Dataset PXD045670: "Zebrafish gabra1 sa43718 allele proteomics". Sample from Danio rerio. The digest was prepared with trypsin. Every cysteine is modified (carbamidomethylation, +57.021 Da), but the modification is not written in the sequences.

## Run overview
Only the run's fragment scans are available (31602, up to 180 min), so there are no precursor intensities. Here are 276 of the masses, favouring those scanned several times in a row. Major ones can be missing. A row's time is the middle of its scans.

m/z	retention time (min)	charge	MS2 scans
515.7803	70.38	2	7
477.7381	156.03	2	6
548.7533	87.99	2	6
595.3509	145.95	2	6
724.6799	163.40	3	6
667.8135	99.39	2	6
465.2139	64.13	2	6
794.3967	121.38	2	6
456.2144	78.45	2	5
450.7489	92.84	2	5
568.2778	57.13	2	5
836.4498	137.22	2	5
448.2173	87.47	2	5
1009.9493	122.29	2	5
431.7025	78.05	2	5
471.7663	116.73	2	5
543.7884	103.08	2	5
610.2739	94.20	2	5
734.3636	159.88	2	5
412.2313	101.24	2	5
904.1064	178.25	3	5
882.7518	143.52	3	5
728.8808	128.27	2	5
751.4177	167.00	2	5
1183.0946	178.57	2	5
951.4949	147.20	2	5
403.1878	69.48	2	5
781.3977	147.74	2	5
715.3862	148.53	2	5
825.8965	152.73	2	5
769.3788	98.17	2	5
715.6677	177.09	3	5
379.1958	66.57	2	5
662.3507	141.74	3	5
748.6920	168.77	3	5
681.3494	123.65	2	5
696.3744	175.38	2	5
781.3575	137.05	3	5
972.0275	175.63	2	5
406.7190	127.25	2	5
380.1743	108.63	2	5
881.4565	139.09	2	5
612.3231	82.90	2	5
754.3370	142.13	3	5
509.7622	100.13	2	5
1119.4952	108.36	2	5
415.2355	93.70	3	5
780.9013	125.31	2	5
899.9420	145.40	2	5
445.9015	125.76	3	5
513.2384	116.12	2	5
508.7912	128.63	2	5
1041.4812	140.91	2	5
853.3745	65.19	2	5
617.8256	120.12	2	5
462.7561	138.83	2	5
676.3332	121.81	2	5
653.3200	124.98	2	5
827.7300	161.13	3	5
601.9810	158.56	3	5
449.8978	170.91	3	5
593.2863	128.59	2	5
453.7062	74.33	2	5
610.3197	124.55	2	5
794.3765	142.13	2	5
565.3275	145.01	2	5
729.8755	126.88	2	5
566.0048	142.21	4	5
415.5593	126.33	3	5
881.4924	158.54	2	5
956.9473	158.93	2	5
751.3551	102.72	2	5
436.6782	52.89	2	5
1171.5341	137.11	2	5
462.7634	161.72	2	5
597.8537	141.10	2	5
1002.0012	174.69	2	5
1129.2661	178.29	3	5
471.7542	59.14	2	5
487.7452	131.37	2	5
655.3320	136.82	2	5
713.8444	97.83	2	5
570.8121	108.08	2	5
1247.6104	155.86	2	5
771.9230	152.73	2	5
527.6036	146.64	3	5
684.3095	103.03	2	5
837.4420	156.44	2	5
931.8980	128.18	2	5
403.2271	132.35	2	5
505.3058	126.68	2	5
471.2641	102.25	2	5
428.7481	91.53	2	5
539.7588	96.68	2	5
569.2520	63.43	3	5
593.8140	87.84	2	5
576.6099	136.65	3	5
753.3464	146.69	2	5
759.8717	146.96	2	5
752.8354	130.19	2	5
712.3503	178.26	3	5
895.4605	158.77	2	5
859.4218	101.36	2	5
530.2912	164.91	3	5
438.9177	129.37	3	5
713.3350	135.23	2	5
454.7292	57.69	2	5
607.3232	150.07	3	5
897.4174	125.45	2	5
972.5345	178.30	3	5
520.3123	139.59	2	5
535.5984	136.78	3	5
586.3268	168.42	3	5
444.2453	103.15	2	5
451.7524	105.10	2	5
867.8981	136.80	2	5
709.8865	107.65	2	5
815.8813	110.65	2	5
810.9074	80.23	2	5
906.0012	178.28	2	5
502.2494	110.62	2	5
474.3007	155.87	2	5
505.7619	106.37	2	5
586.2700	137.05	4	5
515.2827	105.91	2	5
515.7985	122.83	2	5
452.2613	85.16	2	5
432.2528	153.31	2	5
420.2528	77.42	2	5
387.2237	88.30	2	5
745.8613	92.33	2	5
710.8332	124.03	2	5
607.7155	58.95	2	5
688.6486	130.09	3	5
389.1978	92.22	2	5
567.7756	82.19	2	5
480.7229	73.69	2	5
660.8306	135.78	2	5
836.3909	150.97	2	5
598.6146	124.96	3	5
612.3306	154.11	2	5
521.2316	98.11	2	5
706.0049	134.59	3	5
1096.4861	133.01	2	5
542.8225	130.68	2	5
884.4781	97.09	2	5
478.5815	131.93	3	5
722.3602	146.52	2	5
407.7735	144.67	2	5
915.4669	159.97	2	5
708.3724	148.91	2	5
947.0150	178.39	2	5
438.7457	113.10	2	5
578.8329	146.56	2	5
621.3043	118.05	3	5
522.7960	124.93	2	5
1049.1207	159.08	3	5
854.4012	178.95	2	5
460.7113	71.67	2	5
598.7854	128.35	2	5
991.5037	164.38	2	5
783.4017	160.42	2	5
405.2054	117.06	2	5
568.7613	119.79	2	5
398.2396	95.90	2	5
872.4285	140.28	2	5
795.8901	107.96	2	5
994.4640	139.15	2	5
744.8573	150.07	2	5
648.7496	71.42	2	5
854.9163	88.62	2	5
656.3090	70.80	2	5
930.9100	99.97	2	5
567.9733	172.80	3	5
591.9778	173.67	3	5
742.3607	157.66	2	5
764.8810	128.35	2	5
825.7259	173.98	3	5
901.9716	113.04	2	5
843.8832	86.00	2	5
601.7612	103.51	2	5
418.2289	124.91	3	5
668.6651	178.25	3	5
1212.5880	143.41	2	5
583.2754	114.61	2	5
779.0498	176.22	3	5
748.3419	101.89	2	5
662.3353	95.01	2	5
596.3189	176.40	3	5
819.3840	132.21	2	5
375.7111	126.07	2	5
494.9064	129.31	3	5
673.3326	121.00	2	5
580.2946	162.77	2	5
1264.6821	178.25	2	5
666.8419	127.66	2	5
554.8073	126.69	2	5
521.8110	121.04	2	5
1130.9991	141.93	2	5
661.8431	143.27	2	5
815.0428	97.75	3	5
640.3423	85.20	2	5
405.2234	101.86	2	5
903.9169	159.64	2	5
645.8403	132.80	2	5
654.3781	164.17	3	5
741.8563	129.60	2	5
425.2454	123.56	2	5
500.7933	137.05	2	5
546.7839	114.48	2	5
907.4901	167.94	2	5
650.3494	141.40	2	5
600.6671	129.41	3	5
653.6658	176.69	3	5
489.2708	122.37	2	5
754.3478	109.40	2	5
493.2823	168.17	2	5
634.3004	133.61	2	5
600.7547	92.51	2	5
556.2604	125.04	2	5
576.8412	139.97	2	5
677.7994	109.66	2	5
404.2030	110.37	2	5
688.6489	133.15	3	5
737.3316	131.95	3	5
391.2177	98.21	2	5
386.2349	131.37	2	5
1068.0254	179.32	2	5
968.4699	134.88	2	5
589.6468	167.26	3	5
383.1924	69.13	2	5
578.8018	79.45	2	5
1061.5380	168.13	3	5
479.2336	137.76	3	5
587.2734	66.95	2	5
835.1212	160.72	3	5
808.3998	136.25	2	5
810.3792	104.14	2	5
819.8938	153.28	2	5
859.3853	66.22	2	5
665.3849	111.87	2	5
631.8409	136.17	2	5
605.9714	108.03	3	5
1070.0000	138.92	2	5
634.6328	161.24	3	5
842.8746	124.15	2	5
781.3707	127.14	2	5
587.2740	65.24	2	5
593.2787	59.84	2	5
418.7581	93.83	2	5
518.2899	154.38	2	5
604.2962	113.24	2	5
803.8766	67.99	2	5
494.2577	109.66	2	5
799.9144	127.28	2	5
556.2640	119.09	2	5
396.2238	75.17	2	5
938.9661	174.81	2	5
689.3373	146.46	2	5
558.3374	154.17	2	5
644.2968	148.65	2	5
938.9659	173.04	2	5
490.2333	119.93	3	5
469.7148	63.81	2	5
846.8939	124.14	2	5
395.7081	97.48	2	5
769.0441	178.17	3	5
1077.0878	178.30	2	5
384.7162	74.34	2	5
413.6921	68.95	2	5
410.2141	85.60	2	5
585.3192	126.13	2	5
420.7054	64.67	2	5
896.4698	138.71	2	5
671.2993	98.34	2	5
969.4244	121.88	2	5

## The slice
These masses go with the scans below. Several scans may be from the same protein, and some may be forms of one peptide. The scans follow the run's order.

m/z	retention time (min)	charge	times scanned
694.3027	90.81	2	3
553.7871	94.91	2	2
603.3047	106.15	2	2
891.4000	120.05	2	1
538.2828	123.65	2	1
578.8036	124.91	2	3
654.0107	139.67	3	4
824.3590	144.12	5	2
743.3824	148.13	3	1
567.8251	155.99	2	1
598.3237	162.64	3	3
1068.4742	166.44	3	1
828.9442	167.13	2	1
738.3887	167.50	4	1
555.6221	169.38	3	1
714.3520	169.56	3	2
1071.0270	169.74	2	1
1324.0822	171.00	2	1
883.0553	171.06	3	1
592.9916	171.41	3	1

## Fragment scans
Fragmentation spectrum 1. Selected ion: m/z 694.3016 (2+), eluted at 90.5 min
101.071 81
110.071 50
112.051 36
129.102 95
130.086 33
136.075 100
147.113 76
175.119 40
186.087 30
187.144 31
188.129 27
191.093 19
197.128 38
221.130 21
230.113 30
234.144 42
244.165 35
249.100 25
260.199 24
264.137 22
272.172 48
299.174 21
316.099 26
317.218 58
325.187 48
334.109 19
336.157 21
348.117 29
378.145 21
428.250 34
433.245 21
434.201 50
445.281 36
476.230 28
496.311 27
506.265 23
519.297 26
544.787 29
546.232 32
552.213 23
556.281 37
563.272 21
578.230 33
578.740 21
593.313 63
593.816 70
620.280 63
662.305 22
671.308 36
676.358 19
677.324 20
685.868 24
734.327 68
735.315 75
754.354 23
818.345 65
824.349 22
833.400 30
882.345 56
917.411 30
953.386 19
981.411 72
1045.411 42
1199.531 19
Match: LTQYM[+15.9949]DGSGM[+15.9949]PR
Assignment confidence: 99%
Other candidates: -
Fragment matches: 101.071 -> imm Q; 136.075 -> imm Y; 175.119 -> y1; 187.144 -> a2; 197.128 -> b2-H2O; 272.172 -> y2; 325.187 -> b3-H2O; 476.230 -> y4; 506.265 -> b4; 546.232 -> y5-NH3; 556.281 -> y6-CH4SO; 578.230 -> y10-H2O++; 620.280 -> y6; 662.305 -> p-CH4SO++; 671.308 -> y7-CH4SO; 735.315 -> y7; 818.345 -> y8-CH4SO; 882.345 -> y8; 981.411 -> y9-CH4SO; 1045.411 -> y9

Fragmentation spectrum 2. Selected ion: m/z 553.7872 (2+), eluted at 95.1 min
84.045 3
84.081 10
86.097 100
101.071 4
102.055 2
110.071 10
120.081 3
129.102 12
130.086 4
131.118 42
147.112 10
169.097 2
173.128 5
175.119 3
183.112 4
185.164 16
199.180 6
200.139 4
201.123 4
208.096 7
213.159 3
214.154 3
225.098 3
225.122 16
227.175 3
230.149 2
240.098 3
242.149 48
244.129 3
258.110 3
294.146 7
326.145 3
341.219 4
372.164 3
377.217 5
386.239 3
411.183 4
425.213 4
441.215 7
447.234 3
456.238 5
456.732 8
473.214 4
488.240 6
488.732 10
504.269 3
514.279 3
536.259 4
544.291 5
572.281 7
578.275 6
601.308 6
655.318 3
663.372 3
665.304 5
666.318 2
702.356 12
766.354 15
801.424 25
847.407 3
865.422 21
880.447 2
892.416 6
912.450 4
Match: LQVTSHFM[+15.9949]K
Assignment confidence: 99%
Other candidates: -
Fragment matches: 84.045 -> imm Q-NH3; 84.081 -> imm K-NH3; 86.097 -> imm L/I; 101.071 -> imm Q; 110.071 -> imm H; 120.081 -> imm F; 129.102 -> y1-H2O; 130.086 -> y1-NH3; 147.112 -> y1; 173.128 -> internal VT-CO; 183.112 -> internal VT-H2O; 201.123 -> internal VT; 214.154 -> a2; 225.098 -> internal SH; 225.122 -> b2-NH3; 230.149 -> y2-CH4SO; 242.149 -> b2; 294.146 -> y2; 326.145 -> internal TSH; 341.219 -> b3; 372.164 -> internal SHF; 377.217 -> y3-CH4SO; 425.213 -> internal VTSH; 441.215 -> y3; 473.214 -> internal TSHF; 488.240 -> y8-H2O++; 488.732 -> y8-NH3++; 514.279 -> y4-CH4SO; 578.275 -> y4; 601.308 -> y5-CH4SO; 665.304 -> y5; 702.356 -> y6-CH4SO; 766.354 -> y6; 801.424 -> y7-CH4SO; 847.407 -> y7-H2O; 865.422 -> y7

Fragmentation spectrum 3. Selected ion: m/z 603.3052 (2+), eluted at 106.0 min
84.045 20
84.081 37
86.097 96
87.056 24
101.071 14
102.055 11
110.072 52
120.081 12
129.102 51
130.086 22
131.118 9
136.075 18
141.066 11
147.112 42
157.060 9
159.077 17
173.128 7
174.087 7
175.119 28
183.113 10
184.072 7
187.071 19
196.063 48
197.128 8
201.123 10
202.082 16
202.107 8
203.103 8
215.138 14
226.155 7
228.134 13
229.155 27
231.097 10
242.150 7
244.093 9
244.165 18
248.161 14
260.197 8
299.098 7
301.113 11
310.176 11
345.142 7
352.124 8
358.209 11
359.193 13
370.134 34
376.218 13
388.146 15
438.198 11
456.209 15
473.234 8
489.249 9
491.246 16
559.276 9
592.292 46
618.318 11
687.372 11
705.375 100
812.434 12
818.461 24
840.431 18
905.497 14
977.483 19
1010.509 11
Match: ADNSILTDQTK
Assignment confidence: 99%
Other candidates: -
Fragment matches: 84.045 -> imm Q-NH3; 84.081 -> imm K-NH3; 86.097 -> imm L/I; 87.056 -> imm N; 101.071 -> imm Q; 129.102 -> y1-H2O; 130.086 -> y1-NH3; 147.112 -> y1; 159.077 -> a2; 173.128 -> internal SI-CO; 174.087 -> internal NS-CO; 183.113 -> internal SI-H2O; 184.072 -> internal NS-H2O; 187.071 -> b2; 197.128 -> internal LT-H2O; 201.123 -> internal SI; 202.082 -> internal NS; 215.138 -> internal LT; 244.093 -> internal DQ; 248.161 -> y2; 301.113 -> b3; 345.142 -> internal TDQ; 358.209 -> y3-H2O; 359.193 -> y3-NH3; 370.134 -> b4-H2O; 376.218 -> y3; 388.146 -> b4; 473.234 -> y4-H2O; 491.246 -> y4; 559.276 -> y10-NH3++; 592.292 -> y5; 687.372 -> y6-H2O; 705.375 -> y6; 818.461 -> y7; 905.497 -> y8

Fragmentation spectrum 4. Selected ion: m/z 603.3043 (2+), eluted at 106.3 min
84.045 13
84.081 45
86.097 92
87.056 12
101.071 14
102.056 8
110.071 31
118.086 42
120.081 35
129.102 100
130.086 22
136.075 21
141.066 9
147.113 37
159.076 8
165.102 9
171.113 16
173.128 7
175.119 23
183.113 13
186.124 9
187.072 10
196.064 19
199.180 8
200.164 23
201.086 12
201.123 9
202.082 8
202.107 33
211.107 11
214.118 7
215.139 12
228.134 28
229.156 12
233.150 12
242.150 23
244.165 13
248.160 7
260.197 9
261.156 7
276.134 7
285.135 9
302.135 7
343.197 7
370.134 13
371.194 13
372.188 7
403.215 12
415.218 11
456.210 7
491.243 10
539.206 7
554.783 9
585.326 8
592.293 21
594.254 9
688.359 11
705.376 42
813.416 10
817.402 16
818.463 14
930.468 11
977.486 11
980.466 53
The same precursor as scan 3 and at about the same time. Shared peaks include scan 3's b2, y1, y2, y4, y5, y6 and y7.
Match: ADNSILTDQTK
Assignment confidence: 99%
Other candidates: -
Fragment matches: 84.045 -> imm Q-NH3; 84.081 -> imm K-NH3; 86.097 -> imm L/I; 87.056 -> imm N; 101.071 -> imm Q; 129.102 -> y1-H2O; 130.086 -> y1-NH3; 147.113 -> y1; 159.076 -> a2; 187.072 -> b2; 248.160 -> y2; 370.134 -> b4-H2O; 491.243 -> y4; 592.293 -> y5; 705.376 -> y6; 818.463 -> y7

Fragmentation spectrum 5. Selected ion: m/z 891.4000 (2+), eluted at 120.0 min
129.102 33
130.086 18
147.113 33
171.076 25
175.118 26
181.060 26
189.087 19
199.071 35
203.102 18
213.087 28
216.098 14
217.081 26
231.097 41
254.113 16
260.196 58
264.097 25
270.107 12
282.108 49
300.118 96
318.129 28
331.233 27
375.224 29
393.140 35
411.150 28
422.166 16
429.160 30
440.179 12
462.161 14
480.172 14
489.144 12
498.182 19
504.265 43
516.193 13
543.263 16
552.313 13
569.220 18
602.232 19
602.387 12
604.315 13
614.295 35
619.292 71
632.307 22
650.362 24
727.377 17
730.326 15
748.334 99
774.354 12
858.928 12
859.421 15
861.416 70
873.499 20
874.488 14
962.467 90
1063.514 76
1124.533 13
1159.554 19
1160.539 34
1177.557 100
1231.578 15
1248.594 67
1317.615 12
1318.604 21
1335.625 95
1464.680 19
Match: ESTESANTTIEDEDLK
Assignment confidence: 99%
Other candidates: -
Fragment matches: 129.102 -> y1-H2O; 130.086 -> y1-NH3; 147.113 -> y1; 189.087 -> a2; 199.071 -> b2-H2O; 203.102 -> internal TT; 213.087 -> internal TE-H2O; 216.098 -> internal NT; 217.081 -> b2; 231.097 -> internal TE; 260.196 -> y2; 300.118 -> b3-H2O; 318.129 -> b3; 375.224 -> y3; 429.160 -> b4-H2O; 489.144 -> internal EDED; 504.265 -> y4; 516.193 -> b5-H2O; 619.292 -> y5; 730.326 -> y6-H2O; 748.334 -> y6; 774.354 -> y14-H2O++; 861.416 -> y7; 962.467 -> y8; 1063.514 -> y9; 1159.554 -> y10-H2O; 1160.539 -> y10-NH3; 1177.557 -> y10; 1231.578 -> y11-NH3; 1248.594 -> y11; 1317.615 -> y12-H2O; 1318.604 -> y12-NH3; 1335.625 -> y12; 1464.680 -> y13

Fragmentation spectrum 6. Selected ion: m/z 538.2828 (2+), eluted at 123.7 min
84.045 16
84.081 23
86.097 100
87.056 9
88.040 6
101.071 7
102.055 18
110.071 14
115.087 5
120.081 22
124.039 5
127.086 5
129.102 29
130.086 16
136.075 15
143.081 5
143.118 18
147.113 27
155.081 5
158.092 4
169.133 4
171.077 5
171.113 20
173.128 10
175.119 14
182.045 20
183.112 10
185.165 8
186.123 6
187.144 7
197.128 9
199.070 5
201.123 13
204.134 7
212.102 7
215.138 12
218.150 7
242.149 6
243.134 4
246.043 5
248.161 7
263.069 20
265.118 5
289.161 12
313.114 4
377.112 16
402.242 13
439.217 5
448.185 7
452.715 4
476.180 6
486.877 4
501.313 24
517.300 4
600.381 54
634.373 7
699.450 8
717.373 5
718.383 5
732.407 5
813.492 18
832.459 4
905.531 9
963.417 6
Match: DM[+15.9949]NVVVIGGR
Assignment confidence: 99%
Other candidates: -
Fragment matches: 86.097 -> imm L/I; 87.056 -> imm N; 88.040 -> a1; 158.092 -> y1-NH3; 175.119 -> y1; 199.070 -> b2-CH4SO; 263.069 -> b2; 289.161 -> y3; 313.114 -> b3-CH4SO; 377.112 -> b3; 402.242 -> y4; 448.185 -> a4; 476.180 -> b4; 501.313 -> y5; 600.381 -> y6; 699.450 -> y7; 813.492 -> y8

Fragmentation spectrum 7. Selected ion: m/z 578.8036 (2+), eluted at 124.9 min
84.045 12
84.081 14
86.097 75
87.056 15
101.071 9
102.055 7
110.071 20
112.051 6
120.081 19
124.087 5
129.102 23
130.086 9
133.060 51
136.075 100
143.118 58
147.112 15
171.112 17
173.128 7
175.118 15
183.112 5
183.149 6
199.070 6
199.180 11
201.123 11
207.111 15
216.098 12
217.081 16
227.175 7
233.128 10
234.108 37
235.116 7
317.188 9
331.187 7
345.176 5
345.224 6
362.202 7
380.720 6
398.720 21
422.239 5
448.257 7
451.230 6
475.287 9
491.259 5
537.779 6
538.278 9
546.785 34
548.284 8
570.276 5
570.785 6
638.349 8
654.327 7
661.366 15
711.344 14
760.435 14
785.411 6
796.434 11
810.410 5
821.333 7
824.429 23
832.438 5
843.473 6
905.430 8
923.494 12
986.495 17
Match: AVGGSFYIQSK
Assignment confidence: 99%
Other candidates: -
Fragment matches: 84.045 -> imm Q-NH3; 84.081 -> imm K-NH3; 86.097 -> imm L/I; 101.071 -> imm Q; 120.081 -> imm F; 129.102 -> y1-H2O; 130.086 -> y1-NH3; 136.075 -> imm Y; 143.118 -> a2; 147.112 -> y1; 171.112 -> b2; 345.176 -> y3-NH3; 362.202 -> y3; 475.287 -> y4; 638.349 -> y5; 785.411 -> y6; 986.495 -> y9

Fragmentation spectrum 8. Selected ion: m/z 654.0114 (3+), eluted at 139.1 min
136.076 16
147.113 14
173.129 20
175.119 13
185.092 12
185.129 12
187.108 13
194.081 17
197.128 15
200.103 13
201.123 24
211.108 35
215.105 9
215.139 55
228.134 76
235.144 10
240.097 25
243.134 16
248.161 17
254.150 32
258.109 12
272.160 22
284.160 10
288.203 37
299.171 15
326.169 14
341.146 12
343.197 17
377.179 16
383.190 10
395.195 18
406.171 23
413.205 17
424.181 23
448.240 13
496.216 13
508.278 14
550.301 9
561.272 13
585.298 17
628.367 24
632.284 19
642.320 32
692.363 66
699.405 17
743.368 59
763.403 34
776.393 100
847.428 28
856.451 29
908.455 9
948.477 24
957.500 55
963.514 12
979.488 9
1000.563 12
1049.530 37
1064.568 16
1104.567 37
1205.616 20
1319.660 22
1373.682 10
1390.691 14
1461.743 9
Match: VQASLAANTFTITGHAETK
Assignment confidence: 99%
Other candidates: -
Fragment matches: 147.113 -> y1; 211.108 -> b2-NH3; 228.134 -> b2; 248.161 -> y2; 254.150 -> internal ASL-H2O; 272.160 -> internal ASL; 299.171 -> b3; 343.197 -> internal ASLA; 448.240 -> y4; 585.298 -> y5; 642.320 -> y6; 743.368 -> y7; 856.451 -> b9; 957.500 -> y9; 1104.567 -> b11; 1205.616 -> y11; 1319.660 -> y12; 1390.691 -> y13; 1461.743 -> y14

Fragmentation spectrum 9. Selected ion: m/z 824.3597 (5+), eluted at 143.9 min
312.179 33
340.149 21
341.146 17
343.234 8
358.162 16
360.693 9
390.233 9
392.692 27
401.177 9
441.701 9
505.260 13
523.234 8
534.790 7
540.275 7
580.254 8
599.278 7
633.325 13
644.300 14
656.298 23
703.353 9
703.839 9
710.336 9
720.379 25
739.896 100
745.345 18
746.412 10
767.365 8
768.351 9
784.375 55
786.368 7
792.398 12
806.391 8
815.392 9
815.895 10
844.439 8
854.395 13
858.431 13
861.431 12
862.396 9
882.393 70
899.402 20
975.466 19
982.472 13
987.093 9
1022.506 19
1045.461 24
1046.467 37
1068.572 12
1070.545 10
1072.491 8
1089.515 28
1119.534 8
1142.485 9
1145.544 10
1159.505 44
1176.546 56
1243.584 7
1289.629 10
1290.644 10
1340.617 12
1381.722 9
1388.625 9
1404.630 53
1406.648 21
Match: DERPTGPEYNPENPYHQQNQGSEGTM[+15.9949]VFDPM[+15.9949]LDHR
Assignment confidence: 90%
Other candidates: -
Fragment matches: 312.179 -> y2; 341.146 -> internal NPE; 360.693 -> y6-CH4SO++; 392.692 -> y6++; 401.177 -> b3; 441.701 -> b8++; 523.234 -> b9++; 580.254 -> b10++; 599.278 -> b5; 656.298 -> b6; 720.379 -> y6-CH4SO; 784.375 -> y6; 854.395 -> a8; 882.393 -> b8; 899.402 -> y7; 982.472 -> y8-CH4SO; 987.093 -> y25+++; 1045.461 -> b9; 1046.467 -> y8; 1145.544 -> y9; 1159.505 -> b10

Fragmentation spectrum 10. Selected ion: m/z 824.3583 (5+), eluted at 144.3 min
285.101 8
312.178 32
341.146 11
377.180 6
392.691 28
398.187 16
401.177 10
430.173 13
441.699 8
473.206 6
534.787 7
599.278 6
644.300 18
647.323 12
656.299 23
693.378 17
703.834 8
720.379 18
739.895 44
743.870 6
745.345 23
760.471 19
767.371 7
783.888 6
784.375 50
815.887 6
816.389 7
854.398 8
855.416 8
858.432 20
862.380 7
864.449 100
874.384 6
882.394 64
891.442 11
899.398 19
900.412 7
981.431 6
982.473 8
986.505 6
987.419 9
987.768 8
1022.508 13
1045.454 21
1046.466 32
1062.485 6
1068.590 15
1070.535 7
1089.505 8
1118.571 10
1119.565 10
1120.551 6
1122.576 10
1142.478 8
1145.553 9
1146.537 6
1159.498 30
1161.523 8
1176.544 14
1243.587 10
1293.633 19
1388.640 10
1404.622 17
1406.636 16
Same precursor as scan 9 and at about the same time. Shared peaks include scan 9's b8++, b9, b10, y2, y6, y6++, y7 and y8.
Match: DERPTGPEYNPENPYHQQNQGSEGTM[+15.9949]VFDPM[+15.9949]LDHR
Assignment confidence: 90%
Other candidates: -
Fragment matches: 312.178 -> y2; 341.146 -> internal NPE; 377.180 -> b7++; 392.691 -> y6++; 401.177 -> b3; 441.699 -> b8++; 473.206 -> internal DPM[+15.9949]L; 599.278 -> b5; 656.299 -> b6; 720.379 -> y6-CH4SO; 784.375 -> y6; 854.398 -> a8; 862.380 -> y15++; 882.394 -> b8; 899.398 -> y7; 982.473 -> y8-CH4SO; 1045.454 -> b9; 1046.466 -> y8; 1142.478 -> b10-NH3; 1159.498 -> b10

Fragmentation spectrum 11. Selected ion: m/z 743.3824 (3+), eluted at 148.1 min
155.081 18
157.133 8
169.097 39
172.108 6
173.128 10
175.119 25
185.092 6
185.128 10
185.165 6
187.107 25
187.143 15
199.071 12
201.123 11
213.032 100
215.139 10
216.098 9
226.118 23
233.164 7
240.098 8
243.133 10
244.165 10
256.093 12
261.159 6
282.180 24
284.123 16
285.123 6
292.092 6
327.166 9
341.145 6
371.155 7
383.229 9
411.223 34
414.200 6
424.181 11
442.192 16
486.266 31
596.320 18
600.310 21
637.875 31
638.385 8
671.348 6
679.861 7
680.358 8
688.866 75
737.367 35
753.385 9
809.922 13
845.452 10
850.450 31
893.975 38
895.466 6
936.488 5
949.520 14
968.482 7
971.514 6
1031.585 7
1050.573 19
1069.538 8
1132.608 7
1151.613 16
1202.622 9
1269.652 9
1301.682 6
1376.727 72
Match: DTGPAPALEPQTTVIHNPVDR
Assignment confidence: 99%
Other candidates: -
Fragment matches: 155.081 -> internal GP; 157.133 -> internal AL-CO; 169.097 -> internal PA; 173.128 -> internal TV-CO; 175.119 -> y1; 185.128 -> internal AL; 199.071 -> b2-H2O; 201.123 -> internal TV; 215.139 -> internal LE-CO; 226.118 -> internal PQ; 243.133 -> internal LE; 256.093 -> b3-H2O; 282.180 -> internal PAL; 327.166 -> internal PQT; 371.155 -> b4; 411.223 -> internal PALE; 414.200 -> a5; 424.181 -> b5-H2O; 442.192 -> b5; 486.266 -> y4; 600.310 -> y5; 679.861 -> y12-H2O++; 680.358 -> y12-NH3++; 688.866 -> y12++; 737.367 -> y6; 753.385 -> y13++; 809.922 -> y14++; 845.452 -> y15++; 850.450 -> y7; 893.975 -> y16++; 949.520 -> y8; 1050.573 -> y9; 1151.613 -> y10; 1376.727 -> y12

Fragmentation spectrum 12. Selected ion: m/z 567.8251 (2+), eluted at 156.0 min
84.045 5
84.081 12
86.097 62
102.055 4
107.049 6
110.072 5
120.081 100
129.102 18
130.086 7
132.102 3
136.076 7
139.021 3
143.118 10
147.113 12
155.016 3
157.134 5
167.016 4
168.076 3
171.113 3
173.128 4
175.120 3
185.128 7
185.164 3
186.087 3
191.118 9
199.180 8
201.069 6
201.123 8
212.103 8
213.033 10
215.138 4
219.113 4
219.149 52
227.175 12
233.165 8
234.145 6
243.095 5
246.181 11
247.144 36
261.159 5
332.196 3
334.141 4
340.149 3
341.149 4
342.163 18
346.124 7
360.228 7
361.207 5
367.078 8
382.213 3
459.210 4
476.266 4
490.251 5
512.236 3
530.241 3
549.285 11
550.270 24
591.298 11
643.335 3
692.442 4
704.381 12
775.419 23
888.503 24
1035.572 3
Match: VFLALTEDVK
Assignment confidence: 99%
Other candidates: -
Fragment matches: 84.045 -> imm E-H2O; 84.081 -> imm K-NH3; 86.097 -> imm L/I; 102.055 -> imm E; 120.081 -> imm F; 129.102 -> y1-H2O; 130.086 -> y1-NH3; 147.113 -> y1; 157.134 -> internal LA-CO; 185.128 -> internal LA; 215.138 -> internal LT; 219.149 -> a2; 233.165 -> internal FL-CO; 246.181 -> y2; 247.144 -> b2; 261.159 -> internal FL; 332.196 -> internal FLA; 346.124 -> internal TED; 360.228 -> b3; 361.207 -> y3; 459.210 -> internal LTED; 490.251 -> y4; 591.298 -> y5; 704.381 -> y6; 775.419 -> y7; 888.503 -> y8; 1035.572 -> y9

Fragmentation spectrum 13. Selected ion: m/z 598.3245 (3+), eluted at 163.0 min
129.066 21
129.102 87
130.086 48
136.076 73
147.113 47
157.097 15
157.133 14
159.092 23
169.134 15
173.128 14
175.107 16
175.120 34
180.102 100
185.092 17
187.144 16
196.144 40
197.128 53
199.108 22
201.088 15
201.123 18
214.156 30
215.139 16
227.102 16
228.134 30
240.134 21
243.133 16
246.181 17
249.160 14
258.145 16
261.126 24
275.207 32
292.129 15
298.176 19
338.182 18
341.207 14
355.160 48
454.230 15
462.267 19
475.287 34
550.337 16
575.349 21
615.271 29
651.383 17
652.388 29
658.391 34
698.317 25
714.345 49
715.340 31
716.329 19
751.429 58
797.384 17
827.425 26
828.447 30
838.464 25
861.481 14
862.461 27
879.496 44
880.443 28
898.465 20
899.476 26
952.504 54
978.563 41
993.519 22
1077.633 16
Match: LM[+15.9949]TPEQVVQYIAEKK
Assignment confidence: 99%
Other candidates: -
Fragment matches: 129.102 -> y1-H2O; 130.086 -> y1-NH3; 136.076 -> imm Y; 147.113 -> y1; 197.128 -> b2-CH4SO; 261.126 -> b2; 275.207 -> y2; 298.176 -> b3-CH4SO; 355.160 -> internal PEQ; 454.230 -> internal PEQV; 475.287 -> y4; 698.317 -> b6-H2O; 716.329 -> b6; 751.429 -> y6; 797.384 -> b7-H2O; 861.481 -> y7-H2O; 862.461 -> y7-NH3; 879.496 -> y7; 978.563 -> y8; 1077.633 -> y9

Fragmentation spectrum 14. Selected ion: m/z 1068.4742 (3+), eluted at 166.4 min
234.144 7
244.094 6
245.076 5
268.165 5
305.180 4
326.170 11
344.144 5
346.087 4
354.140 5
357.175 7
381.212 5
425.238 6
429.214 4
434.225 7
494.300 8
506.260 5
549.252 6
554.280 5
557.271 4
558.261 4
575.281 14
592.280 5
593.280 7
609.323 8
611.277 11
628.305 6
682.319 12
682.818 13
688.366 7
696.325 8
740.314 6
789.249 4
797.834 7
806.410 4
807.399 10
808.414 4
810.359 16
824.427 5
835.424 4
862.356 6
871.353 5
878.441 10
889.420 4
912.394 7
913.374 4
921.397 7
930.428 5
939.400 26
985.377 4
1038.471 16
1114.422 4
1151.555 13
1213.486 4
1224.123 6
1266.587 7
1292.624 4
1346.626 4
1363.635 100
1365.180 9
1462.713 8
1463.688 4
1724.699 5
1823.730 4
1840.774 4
Match: QAGDGKAPVAGGEEDDDEVPDLVENFDEASK
Assignment confidence: 99%
Other candidates: -
Fragment matches: 234.144 -> y2; 244.094 -> internal EN; 245.076 -> internal ED; 268.165 -> internal APV; 305.180 -> y3; 326.170 -> internal EVP; 344.144 -> internal DEV; 346.087 -> internal DDD; 354.140 -> b4-H2O; 425.238 -> internal VPDL; 434.225 -> y4; 549.252 -> y5; 554.280 -> internal PDLVE; 557.271 -> b6; 611.277 -> b7-NH3; 628.305 -> b7; 682.319 -> y12++; 682.818 -> b15-H2O++; 696.325 -> y6; 740.314 -> b16-H2O++; 797.834 -> b17-H2O++; 806.410 -> b9-H2O; 807.399 -> b9-NH3; 810.359 -> y7; 824.427 -> b9; 862.356 -> b18-H2O++; 871.353 -> b18++; 878.441 -> b10-NH3; 912.394 -> b19-NH3++; 921.397 -> y8-H2O; 939.400 -> y8; 1038.471 -> y9; 1151.555 -> y10; 1266.587 -> y11; 1346.626 -> y12-NH3; 1363.635 -> y12; 1462.713 -> y13; 1724.699 -> b18-NH3; 1823.730 -> b19-NH3; 1840.774 -> b19

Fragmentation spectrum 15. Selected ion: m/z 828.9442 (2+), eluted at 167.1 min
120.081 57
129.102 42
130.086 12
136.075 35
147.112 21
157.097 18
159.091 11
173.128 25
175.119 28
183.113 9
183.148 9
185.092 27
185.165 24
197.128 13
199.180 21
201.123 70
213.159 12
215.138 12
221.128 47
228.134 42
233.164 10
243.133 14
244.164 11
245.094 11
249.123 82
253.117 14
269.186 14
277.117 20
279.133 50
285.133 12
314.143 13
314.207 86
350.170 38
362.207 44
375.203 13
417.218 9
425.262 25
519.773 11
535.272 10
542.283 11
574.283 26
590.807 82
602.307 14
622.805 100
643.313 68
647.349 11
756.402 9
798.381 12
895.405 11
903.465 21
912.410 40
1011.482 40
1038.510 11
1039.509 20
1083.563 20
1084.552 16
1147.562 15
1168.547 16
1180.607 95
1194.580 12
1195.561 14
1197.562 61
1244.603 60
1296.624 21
Match: SLIVPPM[+15.9949]FIPENQR
Assignment confidence: 99%
Other candidates: -
Fragment matches: 120.081 -> imm F; 173.128 -> a2; 175.119 -> y1; 183.113 -> b2-H2O; 201.123 -> b2; 314.207 -> b3; 417.218 -> y3; 542.283 -> y9-CH4SO++; 574.283 -> y9++; 590.807 -> y10-CH4SO++; 622.805 -> y10++; 643.313 -> y5; 756.402 -> y6; 903.465 -> y7; 1083.563 -> y9-CH4SO; 1147.562 -> y9; 1180.607 -> y10-CH4SO; 1244.603 -> y10
Likely co-fragmented peptide: TFLVWVNEEDHLR, 2+, precursor 829.42. Ions: 249.123 -> b2; 362.207 -> b3; 425.262 -> y3; 647.349 -> b5; 912.410 -> y7; 1011.482 -> y8; 1197.562 -> y9; 1296.624 -> y10

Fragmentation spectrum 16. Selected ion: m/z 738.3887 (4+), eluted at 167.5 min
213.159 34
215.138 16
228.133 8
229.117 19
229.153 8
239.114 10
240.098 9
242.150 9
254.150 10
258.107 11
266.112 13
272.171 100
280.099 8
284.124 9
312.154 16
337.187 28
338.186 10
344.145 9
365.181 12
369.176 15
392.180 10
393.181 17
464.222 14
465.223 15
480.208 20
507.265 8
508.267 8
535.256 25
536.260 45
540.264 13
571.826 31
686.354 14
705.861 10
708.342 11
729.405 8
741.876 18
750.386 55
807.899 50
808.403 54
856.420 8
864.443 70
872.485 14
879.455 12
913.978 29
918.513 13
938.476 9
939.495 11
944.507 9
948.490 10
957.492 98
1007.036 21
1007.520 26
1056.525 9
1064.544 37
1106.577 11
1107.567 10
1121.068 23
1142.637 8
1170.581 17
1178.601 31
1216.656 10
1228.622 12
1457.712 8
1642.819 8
Match: LVEGPVDLDVSVIDQNDNRPVFKEPR
Assignment confidence: 99%
Other candidates: -
Fragment matches: 213.159 -> b2; 229.117 -> internal VE; 254.150 -> internal GPV; 266.112 -> internal EGP-H2O; 272.171 -> y2; 284.124 -> internal EGP; 312.154 -> internal PVD; 344.145 -> internal DLD; 369.176 -> internal GPVD; 540.264 -> internal PVDLD; 571.826 -> y9++; 686.354 -> y11++; 741.876 -> y12-NH3++; 750.386 -> y12++; 807.899 -> y13++; 808.403 -> y13++ 13C; 864.443 -> y14++; 872.485 -> y7; 913.978 -> y15++; 938.476 -> b9; 948.490 -> y16-H2O++; 957.492 -> y16++; 1007.036 -> y17++; 1064.544 -> y18++; 1106.577 -> b11-H2O; 1121.068 -> y19++; 1142.637 -> y9; 1178.601 -> y20++

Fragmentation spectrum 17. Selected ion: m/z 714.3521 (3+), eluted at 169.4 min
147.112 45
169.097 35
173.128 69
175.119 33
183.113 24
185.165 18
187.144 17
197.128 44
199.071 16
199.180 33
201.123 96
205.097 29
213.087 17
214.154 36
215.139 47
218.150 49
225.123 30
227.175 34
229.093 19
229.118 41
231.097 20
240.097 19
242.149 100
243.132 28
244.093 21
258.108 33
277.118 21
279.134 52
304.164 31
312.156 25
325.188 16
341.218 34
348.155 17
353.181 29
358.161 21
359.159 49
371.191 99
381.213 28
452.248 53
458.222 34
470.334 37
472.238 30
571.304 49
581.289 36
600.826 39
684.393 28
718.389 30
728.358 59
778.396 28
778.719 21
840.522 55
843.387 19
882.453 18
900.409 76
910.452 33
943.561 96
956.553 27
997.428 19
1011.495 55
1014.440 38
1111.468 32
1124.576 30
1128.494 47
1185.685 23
Match: VTEQLIESINNGDFEAYAK
Assignment confidence: 99%
Other candidates: -
Fragment matches: 147.112 -> y1; 173.128 -> a2; 183.113 -> b2-H2O; 201.123 -> b2; 218.150 -> y2; 312.156 -> b3-H2O; 348.155 -> internal FEA; 353.181 -> internal EQL-H2O; 371.191 -> internal EQL; 381.213 -> y3; 452.248 -> y4; 458.222 -> b4; 472.238 -> internal TEQL; 571.304 -> b5; 581.289 -> y5; 684.393 -> b6; 728.358 -> y6; 843.387 -> y7; 882.453 -> b8-H2O; 900.409 -> y8; 997.428 -> y9-NH3; 1014.440 -> y9; 1111.468 -> y10-NH3; 1128.494 -> y10

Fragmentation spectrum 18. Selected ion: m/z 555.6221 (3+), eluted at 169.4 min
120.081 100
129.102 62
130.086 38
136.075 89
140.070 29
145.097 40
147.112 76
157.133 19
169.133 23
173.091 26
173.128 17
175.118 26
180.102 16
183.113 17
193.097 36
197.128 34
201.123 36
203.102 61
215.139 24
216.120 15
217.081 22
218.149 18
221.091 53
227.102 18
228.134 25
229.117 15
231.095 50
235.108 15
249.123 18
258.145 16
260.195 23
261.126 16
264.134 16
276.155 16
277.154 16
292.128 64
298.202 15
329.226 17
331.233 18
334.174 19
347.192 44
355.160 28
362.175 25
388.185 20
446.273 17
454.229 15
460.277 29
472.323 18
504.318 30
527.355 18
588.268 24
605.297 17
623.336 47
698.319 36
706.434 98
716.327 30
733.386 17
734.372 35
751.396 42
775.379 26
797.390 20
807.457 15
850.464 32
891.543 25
Compared with scan 13, the neutral mass is about 128.11 Da lighter. Recurring here: scan 13's b2, b6 and y1. Moved by the same mass: scan 13's y6 to 623.336 (y5 here), y7 to 751.396 (y6 here), y8 to 850.464 (y7 here).
Match: LM[+15.9949]TPEQVVQYIAEK
Assignment confidence: 99%
Other candidates: -
Fragment matches: 129.102 -> y1-H2O; 130.086 -> y1-NH3; 136.075 -> imm Y; 147.112 -> y1; 197.128 -> b2-CH4SO; 258.145 -> y2-H2O; 261.126 -> b2; 276.155 -> y2; 347.192 -> y3; 355.160 -> internal PEQ; 362.175 -> b3; 454.229 -> internal PEQV; 460.277 -> y4; 588.268 -> b5; 623.336 -> y5; 698.319 -> b6-H2O; 716.327 -> b6; 733.386 -> y6-H2O; 734.372 -> y6-NH3; 751.396 -> y6; 797.390 -> b7-H2O; 850.464 -> y7

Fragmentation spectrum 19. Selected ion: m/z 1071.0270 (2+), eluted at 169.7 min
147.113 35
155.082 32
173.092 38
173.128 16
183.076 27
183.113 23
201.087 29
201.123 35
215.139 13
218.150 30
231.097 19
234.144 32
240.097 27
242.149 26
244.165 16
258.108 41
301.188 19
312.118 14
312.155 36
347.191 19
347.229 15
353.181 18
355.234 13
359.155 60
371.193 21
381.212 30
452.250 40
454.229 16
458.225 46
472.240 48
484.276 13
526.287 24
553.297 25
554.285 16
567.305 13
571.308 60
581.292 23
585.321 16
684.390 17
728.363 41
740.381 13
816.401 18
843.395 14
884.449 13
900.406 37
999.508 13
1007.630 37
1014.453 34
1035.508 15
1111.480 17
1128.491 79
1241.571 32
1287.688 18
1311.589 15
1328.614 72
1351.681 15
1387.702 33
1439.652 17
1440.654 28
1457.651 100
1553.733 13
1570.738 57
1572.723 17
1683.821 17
The same neutral mass as scan 17, at another charge and at about the same time. The peaks in common include scan 17's y3, y4, y5, y6, y7, y8, y9 and y10.
Match: VTEQLIESINNGDFEAYAK
Assignment confidence: 99%
Other candidates: -
Fragment matches: 147.113 -> y1; 173.092 -> internal EA-CO; 173.128 -> a2; 183.076 -> internal EA-H2O; 183.113 -> b2-H2O; 201.087 -> internal EA; 201.123 -> b2; 218.150 -> y2; 231.097 -> internal TE; 240.097 -> internal EQ-H2O; 242.149 -> internal QL; 258.108 -> internal EQ; 312.155 -> b3-H2O; 353.181 -> internal EQL-H2O; 355.234 -> internal QLI; 359.155 -> internal TEQ; 371.193 -> internal EQL; 381.212 -> y3; 452.250 -> y4; 458.225 -> b4; 472.240 -> internal TEQL; 484.276 -> internal EQLI; 553.297 -> b5-H2O; 554.285 -> b5-NH3; 571.308 -> b5; 581.292 -> y5; 684.390 -> b6; 728.363 -> y6; 843.395 -> y7; 900.406 -> y8; 1014.453 -> y9; 1128.491 -> y10; 1241.571 -> y11; 1311.589 -> y12-NH3; 1328.614 -> y12; 1439.652 -> y13-H2O; 1440.654 -> y13-H2O 13C; 1457.651 -> y13; 1570.738 -> y14; 1683.821 -> y15

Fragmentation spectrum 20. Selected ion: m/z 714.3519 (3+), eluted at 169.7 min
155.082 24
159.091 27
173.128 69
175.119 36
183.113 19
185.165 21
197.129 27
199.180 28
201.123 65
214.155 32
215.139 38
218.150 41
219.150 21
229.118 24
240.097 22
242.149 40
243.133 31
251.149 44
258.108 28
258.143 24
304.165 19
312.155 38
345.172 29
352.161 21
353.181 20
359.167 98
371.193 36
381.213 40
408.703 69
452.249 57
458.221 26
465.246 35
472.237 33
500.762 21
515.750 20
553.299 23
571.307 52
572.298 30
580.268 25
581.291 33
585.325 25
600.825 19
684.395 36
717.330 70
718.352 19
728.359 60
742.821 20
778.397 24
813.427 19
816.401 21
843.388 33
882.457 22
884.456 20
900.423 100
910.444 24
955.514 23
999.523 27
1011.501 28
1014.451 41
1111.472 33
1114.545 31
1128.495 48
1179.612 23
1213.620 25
Same precursor as scan 17 and at about the same time. Recurring here: that scan's y2, y3, y4, y5, y6, y7, y9 and y10.
Match: VTEQLIESINNGDFEAYAK
Assignment confidence: 99%
Other candidates: -
Fragment matches: 173.128 -> a2; 183.113 -> b2-H2O; 201.123 -> b2; 218.150 -> y2; 312.155 -> b3-H2O; 353.181 -> internal EQL-H2O; 371.193 -> internal EQL; 381.213 -> y3; 452.249 -> y4; 458.221 -> b4; 472.237 -> internal TEQL; 553.299 -> b5-H2O; 571.307 -> b5; 581.291 -> y5; 684.395 -> b6; 728.359 -> y6; 813.427 -> b7; 843.388 -> y7; 882.457 -> b8-H2O; 1014.451 -> y9; 1111.472 -> y10-NH3; 1128.495 -> y10

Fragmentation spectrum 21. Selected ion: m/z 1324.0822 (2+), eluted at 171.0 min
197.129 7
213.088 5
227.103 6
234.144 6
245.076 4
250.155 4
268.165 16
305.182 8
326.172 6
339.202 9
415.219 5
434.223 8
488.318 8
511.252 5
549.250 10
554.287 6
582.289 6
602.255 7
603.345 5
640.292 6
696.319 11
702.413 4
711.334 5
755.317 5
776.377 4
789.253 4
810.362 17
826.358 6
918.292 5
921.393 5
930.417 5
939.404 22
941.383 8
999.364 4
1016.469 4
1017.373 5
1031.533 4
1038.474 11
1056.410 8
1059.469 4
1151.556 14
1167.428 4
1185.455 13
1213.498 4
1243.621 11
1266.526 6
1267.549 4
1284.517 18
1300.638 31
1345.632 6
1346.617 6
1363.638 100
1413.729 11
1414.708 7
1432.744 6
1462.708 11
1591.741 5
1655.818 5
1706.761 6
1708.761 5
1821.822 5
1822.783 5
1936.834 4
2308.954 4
Compared with scan 14, this peptide measures about 556.25 Da lighter. Recurring here: scan 14's y5, y6, y7, y8, y9, y10, y12 and y13. Moved by the same mass: scan 14's b19 to 1284.517 (b13 here).
Match: APVAGGEEDDDEVPDLVENFDEASK
Assignment confidence: 99%
Other candidates: -
Fragment matches: 197.129 -> internal PV; 213.088 -> internal PD; 234.144 -> y2; 245.076 -> internal ED; 250.155 -> b3-H2O; 268.165 -> b3; 305.182 -> y3; 326.172 -> internal EVP; 339.202 -> b4; 434.223 -> y4; 511.252 -> internal PVAGGE; 549.250 -> y5; 582.289 -> b7; 696.319 -> y6; 711.334 -> b8; 810.362 -> y7; 826.358 -> b9; 921.393 -> y8-H2O; 939.404 -> y8; 941.383 -> b10; 1038.474 -> y9; 1056.410 -> b11; 1151.556 -> y10; 1185.455 -> b12; 1284.517 -> b13; 1345.632 -> y12-H2O; 1346.617 -> y12-NH3; 1363.638 -> y12; 1462.708 -> y13; 1591.741 -> y14; 1706.761 -> y15; 1708.761 -> b17; 1936.834 -> y17; 2308.954 -> y21

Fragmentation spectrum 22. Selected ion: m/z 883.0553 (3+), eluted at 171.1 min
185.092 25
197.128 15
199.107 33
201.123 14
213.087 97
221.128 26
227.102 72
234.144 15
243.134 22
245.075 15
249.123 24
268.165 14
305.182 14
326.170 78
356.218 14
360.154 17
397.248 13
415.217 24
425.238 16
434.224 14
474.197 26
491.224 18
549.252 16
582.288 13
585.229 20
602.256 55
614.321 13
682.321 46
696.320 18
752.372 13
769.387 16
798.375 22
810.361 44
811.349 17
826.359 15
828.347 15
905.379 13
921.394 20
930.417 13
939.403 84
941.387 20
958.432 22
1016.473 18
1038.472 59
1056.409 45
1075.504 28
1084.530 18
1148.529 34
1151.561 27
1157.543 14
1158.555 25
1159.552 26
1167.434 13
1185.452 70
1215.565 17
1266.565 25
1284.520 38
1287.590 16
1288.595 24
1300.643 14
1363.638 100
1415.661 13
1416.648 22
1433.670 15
The same neutral mass as scan 21, in a different charge state and at about the same time. The peaks in common include that scan's y4, y5, y6, y7, y8, y9, y10 and y12.
Match: APVAGGEEDDDEVPDLVENFDEASK
Assignment confidence: 99%
Other candidates: -
Fragment matches: 185.092 -> internal PD-CO; 197.128 -> internal PV; 213.087 -> internal PD; 234.144 -> y2; 245.075 -> internal ED; 268.165 -> b3; 305.182 -> y3; 326.170 -> internal EVP; 425.238 -> internal VPDL; 434.224 -> y4; 549.252 -> y5; 582.288 -> b7; 682.321 -> y12++; 696.320 -> y6; 810.361 -> y7; 826.359 -> b9; 921.394 -> y8-H2O; 939.403 -> y8; 941.387 -> b10; 1038.472 -> y9; 1056.409 -> b11; 1151.561 -> y10; 1167.434 -> b12-H2O; 1185.452 -> b12; 1284.520 -> b13; 1363.638 -> y12

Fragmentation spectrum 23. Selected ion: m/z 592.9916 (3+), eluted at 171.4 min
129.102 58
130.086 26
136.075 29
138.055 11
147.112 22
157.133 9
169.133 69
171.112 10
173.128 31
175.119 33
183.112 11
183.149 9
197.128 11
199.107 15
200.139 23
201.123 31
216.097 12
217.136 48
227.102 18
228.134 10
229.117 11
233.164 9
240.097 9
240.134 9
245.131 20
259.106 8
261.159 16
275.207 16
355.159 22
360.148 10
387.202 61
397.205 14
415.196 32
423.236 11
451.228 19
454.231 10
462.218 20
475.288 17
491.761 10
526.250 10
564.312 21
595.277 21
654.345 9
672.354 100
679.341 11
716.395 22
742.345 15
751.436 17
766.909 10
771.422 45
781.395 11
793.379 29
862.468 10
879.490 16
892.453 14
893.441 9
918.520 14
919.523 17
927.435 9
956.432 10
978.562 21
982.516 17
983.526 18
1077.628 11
Against scan 13, this peptide measures about 16.00 Da lighter. The peaks in common include scan 13's y1, y2, y4, y6, y7, y8 and y9. Shifted by that mass: scan 13's b2 to 245.131.
Match: LMTPEQVVQYIAEKK
Assignment confidence: 99%
Other candidates: -
Fragment matches: 129.102 -> y1-H2O; 130.086 -> y1-NH3; 136.075 -> imm Y; 147.112 -> y1; 217.136 -> a2; 245.131 -> b2; 275.207 -> y2; 355.159 -> internal PEQ; 454.231 -> internal PEQV; 475.288 -> y4; 716.395 -> y12++; 751.436 -> y6; 781.395 -> b7-H2O; 862.468 -> y7-NH3; 879.490 -> y7; 978.562 -> y8; 1077.628 -> y9

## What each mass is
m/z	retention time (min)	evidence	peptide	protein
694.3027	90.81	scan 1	LTQYM[+15.9949]DGSGM[+15.9949]PR	camk2d2
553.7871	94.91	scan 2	LQVTSHFM[+15.9949]K	ndufab1a
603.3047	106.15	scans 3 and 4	ADNSILTDQTK	unc45b
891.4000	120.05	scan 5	ESTESANTTIEDEDLK	camk2d2
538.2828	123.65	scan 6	DM[+15.9949]NVVVIGGR	cdh13
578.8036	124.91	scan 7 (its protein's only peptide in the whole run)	AVGGSFYIQSK	pam16 (rests on one peptide)
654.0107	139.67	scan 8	VQASLAANTFTITGHAETK	btf3
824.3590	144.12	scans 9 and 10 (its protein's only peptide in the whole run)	DERPTGPEYNPENPYHQQNQGSEGTM[+15.9949]VFDPM[+15.9949]LDHR	cnmd (rests on one peptide)
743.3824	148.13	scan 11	DTGPAPALEPQTTVIHNPVDR	camk2d2
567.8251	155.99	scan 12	VFLALTEDVK	unc45b
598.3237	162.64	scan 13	LM[+15.9949]TPEQVVQYIAEKK	ndufab1a
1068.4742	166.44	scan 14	QAGDGKAPVAGGEEDDDEVPDLVENFDEASK	btf3
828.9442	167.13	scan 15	SLIVPPM[+15.9949]FIPENQR	cdh13
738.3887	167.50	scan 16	LVEGPVDLDVSVIDQNDNRPVFKEPR	cdh13
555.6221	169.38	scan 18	LM[+15.9949]TPEQVVQYIAEK	ndufab1a
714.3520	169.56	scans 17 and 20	VTEQLIESINNGDFEAYAK	camk2d2
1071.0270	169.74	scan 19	VTEQLIESINNGDFEAYAK	camk2d2
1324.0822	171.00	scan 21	APVAGGEEDDDEVPDLVENFDEASK	btf3
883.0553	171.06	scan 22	APVAGGEEDDDEVPDLVENFDEASK	btf3
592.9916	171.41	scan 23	LMTPEQVVQYIAEKK	ndufab1a

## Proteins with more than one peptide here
- Scans 1, 5, 11, 17, 19 and 20: 4 peptides of Calcium/calmodulin-dependent protein kinase type II delta 2 chain (camk2d2, Q6DGS3). These scans cover residues 341-361, 364-379, 429-447 and 510-521 of its 554 residues.
- Scans 2, 13, 18 and 23: 3 peptides of Acyl carrier protein (ndufab1a, Q6DH81). These scans cover residues 97-105 and 137-151 of its 155 residues.
- Scans 3, 4 and 12: 2 peptides of Protein unc-45 homolog B (unc45b, Q6DGE9). These scans cover residues 642-652 and 658-667 of its 934 residues.
- Scans 6, 15 and 16: 3 peptides of Cadherin-13 (cdh13, A0AB32TC04). These scans cover residues 142-155, 227-252 and 601-610 of its 716 residues.
- Scans 8, 14, 21 and 22: 3 peptides of Transcription factor BTF3 (btf3, Q08C78). These scans cover residues 79-97 and 128-158 of its 162 residues.